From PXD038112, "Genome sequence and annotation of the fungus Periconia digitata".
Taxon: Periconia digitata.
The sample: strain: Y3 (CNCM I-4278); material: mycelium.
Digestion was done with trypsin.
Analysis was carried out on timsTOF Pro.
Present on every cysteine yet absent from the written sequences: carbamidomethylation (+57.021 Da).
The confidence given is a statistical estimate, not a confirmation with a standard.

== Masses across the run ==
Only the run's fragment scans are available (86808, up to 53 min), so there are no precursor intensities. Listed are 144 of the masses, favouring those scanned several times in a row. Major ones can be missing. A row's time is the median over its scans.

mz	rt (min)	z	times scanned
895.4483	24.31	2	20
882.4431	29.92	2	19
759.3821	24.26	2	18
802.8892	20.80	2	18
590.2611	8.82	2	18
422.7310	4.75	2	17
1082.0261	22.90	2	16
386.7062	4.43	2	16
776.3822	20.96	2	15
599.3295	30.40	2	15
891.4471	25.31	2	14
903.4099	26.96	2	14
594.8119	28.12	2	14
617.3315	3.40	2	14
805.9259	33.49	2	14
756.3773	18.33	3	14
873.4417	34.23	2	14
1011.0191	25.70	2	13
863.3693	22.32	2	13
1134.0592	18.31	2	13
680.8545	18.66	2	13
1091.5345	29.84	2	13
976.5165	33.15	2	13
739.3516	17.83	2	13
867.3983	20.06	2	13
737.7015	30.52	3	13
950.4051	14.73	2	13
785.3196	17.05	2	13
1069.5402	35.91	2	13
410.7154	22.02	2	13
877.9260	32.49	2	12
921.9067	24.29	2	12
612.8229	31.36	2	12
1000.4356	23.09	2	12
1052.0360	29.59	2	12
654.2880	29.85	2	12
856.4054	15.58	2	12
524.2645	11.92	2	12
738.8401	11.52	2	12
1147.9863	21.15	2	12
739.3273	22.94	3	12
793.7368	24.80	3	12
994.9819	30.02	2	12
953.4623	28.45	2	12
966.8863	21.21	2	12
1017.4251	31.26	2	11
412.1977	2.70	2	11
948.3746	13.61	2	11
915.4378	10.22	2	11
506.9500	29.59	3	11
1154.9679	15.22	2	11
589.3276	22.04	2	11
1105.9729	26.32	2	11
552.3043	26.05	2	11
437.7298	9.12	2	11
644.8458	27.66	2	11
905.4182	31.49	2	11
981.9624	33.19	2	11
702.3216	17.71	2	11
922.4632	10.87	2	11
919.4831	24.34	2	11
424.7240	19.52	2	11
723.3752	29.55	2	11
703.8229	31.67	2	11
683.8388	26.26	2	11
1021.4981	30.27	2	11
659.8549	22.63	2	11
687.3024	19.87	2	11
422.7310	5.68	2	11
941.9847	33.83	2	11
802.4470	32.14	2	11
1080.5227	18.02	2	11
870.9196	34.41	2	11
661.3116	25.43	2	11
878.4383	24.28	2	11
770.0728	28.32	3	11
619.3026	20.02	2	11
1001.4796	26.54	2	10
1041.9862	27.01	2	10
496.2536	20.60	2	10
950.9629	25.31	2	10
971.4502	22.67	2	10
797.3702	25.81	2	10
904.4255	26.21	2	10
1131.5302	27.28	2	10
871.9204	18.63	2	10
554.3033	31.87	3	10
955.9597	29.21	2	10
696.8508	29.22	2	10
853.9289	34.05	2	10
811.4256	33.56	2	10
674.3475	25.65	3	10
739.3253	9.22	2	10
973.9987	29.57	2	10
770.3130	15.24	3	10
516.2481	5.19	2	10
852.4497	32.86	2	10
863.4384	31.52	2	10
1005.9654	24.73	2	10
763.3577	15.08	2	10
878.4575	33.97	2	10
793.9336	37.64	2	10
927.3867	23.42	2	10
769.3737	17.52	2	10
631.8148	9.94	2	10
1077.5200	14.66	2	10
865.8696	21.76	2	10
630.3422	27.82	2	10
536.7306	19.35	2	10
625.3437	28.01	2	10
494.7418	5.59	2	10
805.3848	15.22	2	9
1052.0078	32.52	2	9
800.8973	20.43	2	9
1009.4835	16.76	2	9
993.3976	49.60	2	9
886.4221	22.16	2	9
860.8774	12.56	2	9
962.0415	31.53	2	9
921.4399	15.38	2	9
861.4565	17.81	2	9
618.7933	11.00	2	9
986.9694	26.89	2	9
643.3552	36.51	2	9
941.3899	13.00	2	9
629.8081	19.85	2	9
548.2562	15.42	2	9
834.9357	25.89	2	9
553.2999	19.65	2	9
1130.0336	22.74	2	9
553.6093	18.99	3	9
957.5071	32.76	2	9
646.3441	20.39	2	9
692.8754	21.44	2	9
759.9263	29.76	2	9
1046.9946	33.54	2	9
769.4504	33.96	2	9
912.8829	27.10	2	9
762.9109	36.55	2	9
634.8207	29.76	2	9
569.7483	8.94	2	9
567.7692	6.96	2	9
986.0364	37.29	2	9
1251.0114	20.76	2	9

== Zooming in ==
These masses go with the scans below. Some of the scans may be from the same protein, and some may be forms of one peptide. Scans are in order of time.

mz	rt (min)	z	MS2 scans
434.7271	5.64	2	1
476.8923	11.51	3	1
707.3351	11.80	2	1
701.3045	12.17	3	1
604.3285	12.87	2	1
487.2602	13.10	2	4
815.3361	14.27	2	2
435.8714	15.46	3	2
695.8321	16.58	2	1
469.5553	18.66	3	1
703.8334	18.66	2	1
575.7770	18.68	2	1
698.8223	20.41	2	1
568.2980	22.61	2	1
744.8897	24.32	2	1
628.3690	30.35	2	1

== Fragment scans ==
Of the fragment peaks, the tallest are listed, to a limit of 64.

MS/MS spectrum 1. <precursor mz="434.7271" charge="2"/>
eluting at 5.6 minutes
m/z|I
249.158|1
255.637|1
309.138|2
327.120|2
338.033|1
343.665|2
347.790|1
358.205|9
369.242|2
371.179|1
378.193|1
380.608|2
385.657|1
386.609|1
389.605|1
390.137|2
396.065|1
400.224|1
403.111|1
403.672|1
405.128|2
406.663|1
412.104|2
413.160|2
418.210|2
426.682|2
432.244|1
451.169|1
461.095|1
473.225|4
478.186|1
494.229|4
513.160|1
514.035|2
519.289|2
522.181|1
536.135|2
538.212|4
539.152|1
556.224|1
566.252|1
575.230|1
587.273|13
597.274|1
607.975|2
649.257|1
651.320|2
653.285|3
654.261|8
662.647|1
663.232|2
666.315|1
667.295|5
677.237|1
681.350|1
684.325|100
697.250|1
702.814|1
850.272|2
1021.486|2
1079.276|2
Ranking:
  ALPNDPNK (confidence 30%)
From: Eukaryotic translation initiation factor 4E (PDIGIT_LOCUS9134, A0A9W4UIN9), if the peptide is right
Labelled peaks:
| m/z | ion |
|---|---|
| 358.205 | y3 |
| 494.229 | b5-NH3 |
| 587.273 | y5 |
| 666.315 | y6-H2O |
| 667.295 | y6-NH3 |
| 684.325 | y6 |

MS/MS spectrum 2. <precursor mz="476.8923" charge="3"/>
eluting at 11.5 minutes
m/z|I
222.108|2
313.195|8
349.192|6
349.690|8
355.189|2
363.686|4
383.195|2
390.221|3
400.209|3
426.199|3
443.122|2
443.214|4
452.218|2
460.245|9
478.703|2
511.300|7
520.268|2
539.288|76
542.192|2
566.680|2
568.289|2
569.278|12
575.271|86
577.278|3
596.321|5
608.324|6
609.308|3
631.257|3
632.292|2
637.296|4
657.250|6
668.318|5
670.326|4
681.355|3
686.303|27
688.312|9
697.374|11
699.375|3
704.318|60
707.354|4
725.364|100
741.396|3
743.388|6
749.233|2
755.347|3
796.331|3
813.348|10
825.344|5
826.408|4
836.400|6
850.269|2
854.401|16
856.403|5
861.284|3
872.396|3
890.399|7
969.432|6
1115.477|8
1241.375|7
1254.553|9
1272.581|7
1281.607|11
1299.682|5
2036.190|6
Ranking:
  GVRPEWEDAQNK (confidence 99%)
From: Eukaryotic translation initiation factor 4E (PDIGIT_LOCUS9134, A0A9W4UIN9)
Labelled peaks:
| m/z | ion |
|---|---|
| 313.195 | b3 |
| 460.245 | y4 |
| 539.288 | b5 |
| 569.278 | RPEW internal |
| 575.271 | y5 |
| 686.303 | y6-H2O |
| 697.374 | a6 |
| 704.318 | y6 |
| 707.354 | b6-H2O |
| 725.364 | b6 |
| 826.408 | a7 |
| 836.400 | b7-H2O |
| 854.401 | b7 |
| 969.432 | b8 |
| 1272.581 | y10 |

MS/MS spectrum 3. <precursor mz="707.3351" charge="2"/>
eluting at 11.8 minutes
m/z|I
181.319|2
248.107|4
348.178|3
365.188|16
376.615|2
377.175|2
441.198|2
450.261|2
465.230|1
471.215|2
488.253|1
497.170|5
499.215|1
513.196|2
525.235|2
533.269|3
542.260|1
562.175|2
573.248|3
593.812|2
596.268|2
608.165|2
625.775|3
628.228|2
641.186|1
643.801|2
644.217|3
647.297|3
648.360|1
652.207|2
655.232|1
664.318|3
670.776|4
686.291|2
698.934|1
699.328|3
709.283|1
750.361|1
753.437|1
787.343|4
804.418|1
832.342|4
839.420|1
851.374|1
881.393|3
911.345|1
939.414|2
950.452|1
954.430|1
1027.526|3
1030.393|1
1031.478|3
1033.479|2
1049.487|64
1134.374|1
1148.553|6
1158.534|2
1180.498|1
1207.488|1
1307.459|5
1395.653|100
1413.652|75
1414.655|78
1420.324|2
Ranking:
  QHVPAFSAEGGDAK (confidence 90%)
From: S-adenosyl-L-methionine-dependent methyltransferase (PDIGIT_LOCUS3212, A0A9W4U6Z2)
Labelled peaks:
| m/z | ion |
|---|---|
| 365.188 | b3 |
| 441.198 | y9^2+ |
| 525.235 | y11^2+ |
| 625.775 | b13-NH3^2+ |
| 647.297 | y7 |
| 750.361 | b7-NH3 |
| 881.393 | y9 |
| 1031.478 | y11-H2O |
| 1049.487 | y11 |
| 1148.553 | y12 |

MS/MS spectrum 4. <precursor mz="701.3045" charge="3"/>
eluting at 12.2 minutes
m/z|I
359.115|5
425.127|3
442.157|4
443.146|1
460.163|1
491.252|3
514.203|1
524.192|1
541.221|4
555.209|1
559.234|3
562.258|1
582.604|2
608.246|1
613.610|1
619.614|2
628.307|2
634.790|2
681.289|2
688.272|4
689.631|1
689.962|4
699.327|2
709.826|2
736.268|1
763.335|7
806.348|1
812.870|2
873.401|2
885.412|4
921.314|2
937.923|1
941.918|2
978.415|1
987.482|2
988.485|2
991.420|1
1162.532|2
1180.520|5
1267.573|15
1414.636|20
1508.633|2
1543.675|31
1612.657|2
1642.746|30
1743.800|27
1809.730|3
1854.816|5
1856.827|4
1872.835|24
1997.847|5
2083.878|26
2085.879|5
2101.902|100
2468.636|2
Ranking:
  DNETVEFSGHTDAAHAGSTR (confidence 99%)
From: Eukaryotic translation initiation factor 4E (PDIGIT_LOCUS9134, A0A9W4UIN9)
Labelled peaks:
| m/z | ion |
|---|---|
| 359.115 | b3 |
| 442.157 | b4-H2O |
| 443.146 | b4-NH3 |
| 460.163 | b4 |
| 491.252 | y5 |
| 541.221 | b5-H2O |
| 559.234 | b5 |
| 562.258 | y11^2+ |
| 628.307 | y6 |
| 688.272 | b6 |
| 763.335 | y15-H2O^2+ |
| 806.348 | b15^2+ |
| 812.870 | y16-H2O^2+ |
| 885.412 | y9 |
| 1162.532 | y12-H2O |
| 1180.520 | y12 |
| 1267.573 | y13 |
| 1414.636 | y14 |
| 1543.675 | y15 |
| 1642.746 | y16 |
| 1743.800 | y17 |
| 1809.730 | b18-NH3 |
| 1854.816 | y18-H2O |
| 1872.835 | y18 |
| 2101.902 | parent |

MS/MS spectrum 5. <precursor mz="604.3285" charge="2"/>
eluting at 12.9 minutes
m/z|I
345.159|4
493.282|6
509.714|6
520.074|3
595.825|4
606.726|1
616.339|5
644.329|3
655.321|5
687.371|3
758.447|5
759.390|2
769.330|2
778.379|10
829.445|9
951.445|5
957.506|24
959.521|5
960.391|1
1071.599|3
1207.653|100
Ranking:
  HLQAAAADLAAR (confidence 90%)
From: S-adenosyl-L-methionine-dependent methyltransferase (PDIGIT_LOCUS3212, A0A9W4U6Z2)
Labelled peaks:
| m/z | ion |
|---|---|
| 616.339 | y6 |
| 687.371 | y7 |
| 778.379 | b8 |
| 829.445 | y9 |
| 957.506 | y10 |
| 1207.653 | parent |

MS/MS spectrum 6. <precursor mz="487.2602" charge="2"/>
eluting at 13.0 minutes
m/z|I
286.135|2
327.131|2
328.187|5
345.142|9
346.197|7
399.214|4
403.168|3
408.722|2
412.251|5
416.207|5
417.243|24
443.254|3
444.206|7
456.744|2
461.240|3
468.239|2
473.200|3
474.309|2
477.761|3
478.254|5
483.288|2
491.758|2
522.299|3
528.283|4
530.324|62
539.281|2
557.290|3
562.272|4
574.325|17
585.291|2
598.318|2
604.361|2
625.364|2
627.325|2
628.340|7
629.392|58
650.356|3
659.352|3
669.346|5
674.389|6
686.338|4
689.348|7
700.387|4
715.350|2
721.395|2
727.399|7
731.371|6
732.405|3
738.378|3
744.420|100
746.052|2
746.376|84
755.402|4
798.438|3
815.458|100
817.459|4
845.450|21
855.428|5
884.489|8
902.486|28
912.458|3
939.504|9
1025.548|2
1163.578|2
Ranking: no confident match

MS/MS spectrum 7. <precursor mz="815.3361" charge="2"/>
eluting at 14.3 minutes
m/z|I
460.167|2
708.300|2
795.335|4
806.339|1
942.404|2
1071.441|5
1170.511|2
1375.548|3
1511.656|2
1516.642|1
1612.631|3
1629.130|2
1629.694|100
Against scan 4, this peptide measures about 472.23 Da lighter. The peaks in common include that scan's b4. Moved by the same mass: that scan's y12 to 708.300 (y7 here), y13 to 795.335 (y8 here), y14 to 942.404 (y9 here), y15 to 1071.441 (y10 here), y16 to 1170.511 (y11 here).
Ranking:
  DNETVEFSGHTDAAH (confidence 90%)
From: Eukaryotic translation initiation factor 4E (PDIGIT_LOCUS9134, A0A9W4UIN9)
Labelled peaks:
| m/z | ion |
|---|---|
| 460.167 | b4 |
| 708.300 | y7 |
| 795.335 | y8 |
| 806.339 | parent-H2O^2+ |
| 942.404 | y9 |
| 1071.441 | y10 |
| 1170.511 | y11 |

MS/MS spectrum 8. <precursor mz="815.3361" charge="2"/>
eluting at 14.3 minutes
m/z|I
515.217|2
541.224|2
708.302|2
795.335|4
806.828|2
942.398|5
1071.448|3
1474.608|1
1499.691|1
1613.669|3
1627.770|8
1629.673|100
The same precursor as scan 7 and at about the same time. Shared peaks include scan 7's y7, y8, y9 and y10.
Ranking:
  DNETVEFSGHTDAAH (confidence 90%)
From: Eukaryotic translation initiation factor 4E (PDIGIT_LOCUS9134, A0A9W4UIN9)
Labelled peaks:
| m/z | ion |
|---|---|
| 541.224 | b5-H2O |
| 708.302 | y7 |
| 795.335 | y8 |
| 806.828 | parent-NH3^2+ |
| 942.398 | y9 |
| 1071.448 | y10 |
| 1474.608 | b14 |
| 1629.673 | parent |

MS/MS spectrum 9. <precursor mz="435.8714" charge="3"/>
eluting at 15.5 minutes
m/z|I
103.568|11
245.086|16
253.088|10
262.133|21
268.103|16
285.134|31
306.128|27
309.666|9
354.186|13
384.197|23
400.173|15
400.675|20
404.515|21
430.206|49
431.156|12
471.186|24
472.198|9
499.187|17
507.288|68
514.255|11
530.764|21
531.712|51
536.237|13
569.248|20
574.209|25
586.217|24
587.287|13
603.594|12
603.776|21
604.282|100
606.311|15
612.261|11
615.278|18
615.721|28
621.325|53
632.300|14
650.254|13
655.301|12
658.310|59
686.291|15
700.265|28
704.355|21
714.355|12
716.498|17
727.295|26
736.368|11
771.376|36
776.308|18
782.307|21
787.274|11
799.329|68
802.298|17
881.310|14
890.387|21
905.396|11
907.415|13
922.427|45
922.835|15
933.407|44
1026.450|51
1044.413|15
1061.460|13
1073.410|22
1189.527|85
Ranking:
  VFHDADNFNVK (confidence 85%)
From: Eukaryotic translation initiation factor 4E (PDIGIT_LOCUS9134, A0A9W4UIN9)
Labelled peaks:
| m/z | ion |
|---|---|
| 384.197 | b3 |
| 400.173 | b7^2+ |
| 430.206 | parent-NH3^3+ |
| 507.288 | y4 |
| 603.776 | y10^2+ |
| 621.325 | y5 |
| 736.368 | y6 |
| 782.307 | b7-NH3 |
| 799.329 | b7 |
| 905.396 | y8-NH3 |
| 922.427 | y8 |
| 1189.527 | y10-NH3 |

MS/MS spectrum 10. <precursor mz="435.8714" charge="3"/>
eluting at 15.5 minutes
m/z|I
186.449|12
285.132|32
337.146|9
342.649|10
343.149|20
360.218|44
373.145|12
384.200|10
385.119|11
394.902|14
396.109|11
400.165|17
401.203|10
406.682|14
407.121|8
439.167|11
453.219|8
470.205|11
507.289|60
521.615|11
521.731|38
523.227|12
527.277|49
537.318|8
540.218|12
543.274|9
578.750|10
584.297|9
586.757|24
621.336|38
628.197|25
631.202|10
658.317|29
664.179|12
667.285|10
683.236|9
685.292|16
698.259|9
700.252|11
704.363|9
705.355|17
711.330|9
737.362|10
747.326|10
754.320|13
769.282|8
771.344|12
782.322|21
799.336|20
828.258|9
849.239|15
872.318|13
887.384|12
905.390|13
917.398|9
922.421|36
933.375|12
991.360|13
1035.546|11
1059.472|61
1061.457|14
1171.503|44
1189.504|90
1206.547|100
The same precursor as scan 9 and at about the same time. Recurring here: that scan's b3, b7, b7^2+, y4, y5 and y8.
Ranking:
  VFHDADNFNVK (confidence 95%)
From: Eukaryotic translation initiation factor 4E (PDIGIT_LOCUS9134, A0A9W4UIN9)
Labelled peaks:
| m/z | ion |
|---|---|
| 285.132 | FH internal |
| 343.149 | b6^2+ |
| 360.218 | y3 |
| 384.200 | b3 |
| 400.165 | b7^2+ |
| 507.289 | y4 |
| 521.731 | y9-NH3^2+ |
| 621.336 | y5 |
| 667.285 | b6-H2O |
| 685.292 | b6 |
| 799.336 | b7 |
| 905.390 | y8-NH3 |
| 922.421 | y8 |
| 1059.472 | y9 |
| 1189.504 | y10-NH3 |
| 1206.547 | y10 |

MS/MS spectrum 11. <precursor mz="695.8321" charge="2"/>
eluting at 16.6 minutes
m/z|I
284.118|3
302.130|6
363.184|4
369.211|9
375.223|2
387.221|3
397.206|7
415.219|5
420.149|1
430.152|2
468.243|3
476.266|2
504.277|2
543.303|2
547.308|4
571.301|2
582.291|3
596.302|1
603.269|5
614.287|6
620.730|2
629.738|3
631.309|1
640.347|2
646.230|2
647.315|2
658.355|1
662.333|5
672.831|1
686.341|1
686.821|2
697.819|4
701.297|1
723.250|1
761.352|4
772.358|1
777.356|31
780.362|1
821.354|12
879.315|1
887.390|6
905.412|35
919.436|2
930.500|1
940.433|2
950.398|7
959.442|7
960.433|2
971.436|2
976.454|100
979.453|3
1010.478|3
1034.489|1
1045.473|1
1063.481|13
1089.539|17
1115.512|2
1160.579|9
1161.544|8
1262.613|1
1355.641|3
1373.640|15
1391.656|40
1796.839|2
Ranking:
  ETAIAQDDALSEK (confidence 99%)
From: Uncharacterized protein (PDIGIT_LOCUS5935, A0A9W4XU37)
Labelled peaks:
| m/z | ion |
|---|---|
| 284.118 | b3-H2O |
| 302.130 | b3 |
| 363.184 | y3 |
| 387.221 | a4 |
| 397.206 | b4-H2O |
| 415.219 | b4 |
| 430.152 | AQDD internal |
| 468.243 | b5-H2O |
| 476.266 | y4 |
| 547.308 | y5 |
| 596.302 | b6-H2O |
| 631.309 | y12^2+ |
| 662.333 | y6 |
| 686.821 | parent-H2O^2+ |
| 777.356 | y7 |
| 887.390 | y8-H2O |
| 905.412 | y8 |
| 959.442 | y9-NH3 |
| 976.454 | y9 |
| 1010.478 | b10-H2O |
| 1089.539 | y10 |
| 1115.512 | b11 |
| 1160.579 | y11 |

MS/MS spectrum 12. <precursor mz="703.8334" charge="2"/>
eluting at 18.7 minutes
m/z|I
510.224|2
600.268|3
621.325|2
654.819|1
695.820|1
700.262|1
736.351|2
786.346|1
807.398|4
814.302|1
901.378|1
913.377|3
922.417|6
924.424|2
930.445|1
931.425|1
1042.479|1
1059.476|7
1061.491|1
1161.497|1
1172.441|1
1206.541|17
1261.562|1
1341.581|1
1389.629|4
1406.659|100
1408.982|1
Compared with scan 9, the neutral mass is about 101.06 Da heavier. Shared peaks include that scan's y5, y6 and y8.
Ranking:
  TVFHDADNFNVK (confidence 99%)
From: Eukaryotic translation initiation factor 4E (PDIGIT_LOCUS9134, A0A9W4UIN9)
Labelled peaks:
| m/z | ion |
|---|---|
| 600.268 | b5 |
| 621.325 | y5 |
| 736.351 | y6 |
| 786.346 | b7 |
| 807.398 | y7 |
| 922.417 | y8 |
| 1042.479 | y9-NH3 |
| 1059.476 | y9 |
| 1161.497 | b10 |
| 1206.541 | y10 |
| 1406.659 | parent |

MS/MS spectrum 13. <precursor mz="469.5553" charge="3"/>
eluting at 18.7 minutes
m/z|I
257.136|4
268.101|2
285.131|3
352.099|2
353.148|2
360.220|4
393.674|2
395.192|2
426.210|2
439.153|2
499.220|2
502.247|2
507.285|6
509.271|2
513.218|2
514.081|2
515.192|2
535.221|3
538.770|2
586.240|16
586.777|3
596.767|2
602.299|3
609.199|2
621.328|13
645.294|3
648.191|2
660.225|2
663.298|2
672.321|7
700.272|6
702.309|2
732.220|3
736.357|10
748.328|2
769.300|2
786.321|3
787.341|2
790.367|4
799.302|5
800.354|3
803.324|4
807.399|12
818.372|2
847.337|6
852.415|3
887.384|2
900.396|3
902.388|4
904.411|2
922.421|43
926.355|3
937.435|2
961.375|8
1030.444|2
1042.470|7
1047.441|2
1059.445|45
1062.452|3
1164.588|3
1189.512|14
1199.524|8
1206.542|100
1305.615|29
Same neutral mass as scan 12, in a different charge state and at about the same time. Shared peaks include that scan's y5, y6, y7, y8 and y10.
Ranking:
  TVFHDADNFNVK (confidence 99%)
From: Eukaryotic translation initiation factor 4E (PDIGIT_LOCUS9134, A0A9W4UIN9)
Labelled peaks:
| m/z | ion |
|---|---|
| 257.136 | FH-CO internal |
| 285.131 | FH internal |
| 360.220 | y3 |
| 393.674 | b7^2+ |
| 395.192 | y7-H2O^2+ |
| 439.153 | HDAD internal |
| 507.285 | y4 |
| 621.328 | y5 |
| 736.357 | y6 |
| 786.321 | b7 |
| 790.367 | y7-NH3 |
| 807.399 | y7 |
| 900.396 | b8 |
| 904.411 | y8-H2O |
| 922.421 | y8 |
| 1030.444 | b9-NH3 |
| 1042.470 | y9-NH3 |
| 1047.441 | b9 |
| 1189.512 | y10-NH3 |
| 1206.542 | y10 |
| 1305.615 | y11 |

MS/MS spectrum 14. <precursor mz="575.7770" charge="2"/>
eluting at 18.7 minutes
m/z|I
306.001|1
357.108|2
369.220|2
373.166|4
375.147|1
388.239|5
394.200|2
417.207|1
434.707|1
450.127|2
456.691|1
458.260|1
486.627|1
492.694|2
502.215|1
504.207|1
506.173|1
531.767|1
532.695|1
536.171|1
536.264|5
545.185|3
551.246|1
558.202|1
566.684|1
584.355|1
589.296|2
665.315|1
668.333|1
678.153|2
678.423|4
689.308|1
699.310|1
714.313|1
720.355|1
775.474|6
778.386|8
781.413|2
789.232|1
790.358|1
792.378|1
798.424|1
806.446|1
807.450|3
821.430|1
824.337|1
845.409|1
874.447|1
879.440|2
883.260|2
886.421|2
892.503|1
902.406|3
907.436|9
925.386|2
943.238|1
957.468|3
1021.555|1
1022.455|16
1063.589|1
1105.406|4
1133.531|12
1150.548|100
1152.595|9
Ranking:
  KDEIEMVMR (confidence 99%)
From: S-adenosyl-L-methionine-dependent methyltransferase (PDIGIT_LOCUS3212, A0A9W4U6Z2)
Labelled peaks:
| m/z | ion |
|---|---|
| 373.166 | b3 |
| 536.264 | y4 |
| 665.315 | y5 |
| 778.386 | y6 |
| 845.409 | b7 |
| 907.436 | y7 |
| 1022.455 | y8 |
| 1150.548 | parent |

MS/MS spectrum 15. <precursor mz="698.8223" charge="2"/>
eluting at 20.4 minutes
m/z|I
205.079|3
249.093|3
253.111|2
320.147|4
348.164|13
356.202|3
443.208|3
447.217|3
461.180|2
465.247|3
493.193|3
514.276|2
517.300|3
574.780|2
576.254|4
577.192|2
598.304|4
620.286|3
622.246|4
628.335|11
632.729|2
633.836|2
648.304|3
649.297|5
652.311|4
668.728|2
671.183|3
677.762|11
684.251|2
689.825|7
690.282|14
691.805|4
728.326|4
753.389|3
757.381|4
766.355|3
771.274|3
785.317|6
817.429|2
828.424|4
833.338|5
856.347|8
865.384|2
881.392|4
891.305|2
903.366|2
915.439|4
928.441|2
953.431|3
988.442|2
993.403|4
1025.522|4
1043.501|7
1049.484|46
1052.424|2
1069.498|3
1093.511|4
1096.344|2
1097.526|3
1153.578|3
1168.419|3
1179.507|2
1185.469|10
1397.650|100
Compared with scan 3, this peptide measures about 17.03 Da lighter. The peaks in common include scan 3's y9 and y11. Moved by the same mass: that scan's b3 to 348.164.
Ranking:
  (pyro)-QHVPAFSAEGGDAK (confidence 90%)
From: S-adenosyl-L-methionine-dependent methyltransferase (PDIGIT_LOCUS3212, A0A9W4U6Z2)
Labelled peaks:
| m/z | ion |
|---|---|
| 249.093 | b2 |
| 348.164 | b3 |
| 447.217 | y5 |
| 574.780 | y12^2+ |
| 576.254 | y6 |
| 689.825 | parent-H2O^2+ |
| 881.392 | y9 |
| 1049.484 | y11 |
| 1179.507 | b12 |
Likely co-fragmented peptide: LVDDVAYEADCK [z=2] - b4 443.208, y5 622.246, y7 856.347, y10 1185.469

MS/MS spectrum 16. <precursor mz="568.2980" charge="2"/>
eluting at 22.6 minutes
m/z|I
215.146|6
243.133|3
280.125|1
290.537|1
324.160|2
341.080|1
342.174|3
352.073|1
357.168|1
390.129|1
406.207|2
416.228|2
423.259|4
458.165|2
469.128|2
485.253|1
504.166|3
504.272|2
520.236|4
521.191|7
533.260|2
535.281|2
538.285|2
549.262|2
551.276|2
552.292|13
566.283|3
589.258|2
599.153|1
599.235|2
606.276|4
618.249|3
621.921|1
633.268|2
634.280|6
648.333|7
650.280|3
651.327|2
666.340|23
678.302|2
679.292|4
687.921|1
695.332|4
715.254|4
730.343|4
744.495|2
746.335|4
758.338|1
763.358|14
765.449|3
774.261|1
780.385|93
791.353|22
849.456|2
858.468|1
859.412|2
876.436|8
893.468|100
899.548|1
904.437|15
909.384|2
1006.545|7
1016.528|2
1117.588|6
Ranking: no peptide assigned

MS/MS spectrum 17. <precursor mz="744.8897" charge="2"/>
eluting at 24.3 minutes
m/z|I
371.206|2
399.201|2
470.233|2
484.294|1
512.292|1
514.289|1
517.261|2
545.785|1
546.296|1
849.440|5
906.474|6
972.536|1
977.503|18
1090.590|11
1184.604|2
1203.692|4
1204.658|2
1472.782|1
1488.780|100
Ranking:
  GPMLIAGGFKPDSAK (confidence 99%)
From: NADH:flavin oxidoreductase/NADH oxidase N-terminal domain-containing protein (PDIGIT_LOCUS13331, A0A9W4XTK8)
Labelled peaks:
| m/z | ion |
|---|---|
| 399.201 | b4 |
| 484.294 | a5 |
| 512.292 | b5 |
| 517.261 | y5 |
| 849.440 | y8 |
| 906.474 | y9 |
| 972.536 | b10 |
| 977.503 | y10 |
| 1090.590 | y11 |
| 1184.604 | b12 |
| 1203.692 | y12 |
| 1488.780 | parent |

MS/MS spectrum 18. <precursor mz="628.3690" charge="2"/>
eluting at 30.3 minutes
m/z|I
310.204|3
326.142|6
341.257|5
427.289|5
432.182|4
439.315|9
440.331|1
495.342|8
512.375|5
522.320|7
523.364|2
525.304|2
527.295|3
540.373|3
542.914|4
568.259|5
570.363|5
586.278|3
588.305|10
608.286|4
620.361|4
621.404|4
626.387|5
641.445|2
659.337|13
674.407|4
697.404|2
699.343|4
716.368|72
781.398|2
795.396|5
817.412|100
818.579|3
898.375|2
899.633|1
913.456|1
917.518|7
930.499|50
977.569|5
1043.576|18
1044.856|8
Ranking:
  VILITGAAGDLGR (confidence 99%)
From: Uncharacterized protein (PDIGIT_LOCUS5935, A0A9W4XU37)
Labelled peaks:
| m/z | ion |
|---|---|
| 512.375 | a5 |
| 540.373 | b5 |
| 588.305 | y6 |
| 659.337 | y7 |
| 699.343 | y8-NH3 |
| 716.368 | y8 |
| 817.412 | y9 |
| 913.456 | y10-NH3 |
| 930.499 | y10 |
| 1043.576 | y11 |

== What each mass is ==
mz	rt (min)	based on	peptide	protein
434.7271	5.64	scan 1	ALPNDPNK (only a guess)	Eukaryotic translation initiation factor 4E (A0A9W4UIN9), if the peptide is right
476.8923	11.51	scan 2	GVRPEWEDAQNK	Eukaryotic translation initiation factor 4E (A0A9W4UIN9)
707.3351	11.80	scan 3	QHVPAFSAEGGDAK	S-adenosyl-L-methionine-dependent methyltransferase (A0A9W4U6Z2)
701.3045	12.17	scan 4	DNETVEFSGHTDAAHAGSTR	Eukaryotic translation initiation factor 4E (A0A9W4UIN9)
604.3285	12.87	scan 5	HLQAAAADLAAR	S-adenosyl-L-methionine-dependent methyltransferase (A0A9W4U6Z2)
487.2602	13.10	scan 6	unlabelled	-
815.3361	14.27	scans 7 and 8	DNETVEFSGHTDAAH	Eukaryotic translation initiation factor 4E (A0A9W4UIN9)
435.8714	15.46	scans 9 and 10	VFHDADNFNVK	Eukaryotic translation initiation factor 4E (A0A9W4UIN9)
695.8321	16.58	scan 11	ETAIAQDDALSEK	Uncharacterized protein (A0A9W4XU37)
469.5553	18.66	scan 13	TVFHDADNFNVK	Eukaryotic translation initiation factor 4E (A0A9W4UIN9)
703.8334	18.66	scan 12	TVFHDADNFNVK	Eukaryotic translation initiation factor 4E (A0A9W4UIN9)
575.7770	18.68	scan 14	KDEIEMVMR	S-adenosyl-L-methionine-dependent methyltransferase (A0A9W4U6Z2)
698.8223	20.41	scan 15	(pyro)-QHVPAFSAEGGDAK	S-adenosyl-L-methionine-dependent methyltransferase (A0A9W4U6Z2)
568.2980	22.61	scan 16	unlabelled	-
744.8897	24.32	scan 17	GPMLIAGGFKPDSAK	NADH:flavin oxidoreductase/NADH oxidase N-terminal domain-containing protein (A0A9W4XTK8)
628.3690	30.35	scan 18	VILITGAAGDLGR	Uncharacterized protein (A0A9W4XU37)

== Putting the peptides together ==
- Scans 2, 4, 7, 8, 9, 10, 12 and 13: 5 peptides of Eukaryotic translation initiation factor 4E (PDIGIT_LOCUS9134, A0A9W4UIN9). These scans cover residues 40-51, 114-125 and 223-242 of its 249 residues. Scan 1 may belong here too.
- Scans 3, 5, 14 and 15: 3 peptides of S-adenosyl-L-methionine-dependent methyltransferase (PDIGIT_LOCUS3212, A0A9W4U6Z2). These scans cover residues 37-50, 115-126 and 206-214 of its 255 residues.
- Scans 11 and 18: 2 peptides of Uncharacterized protein (PDIGIT_LOCUS5935, A0A9W4XU37). These scans cover residues 59-71 and 334-346 of its 361 residues.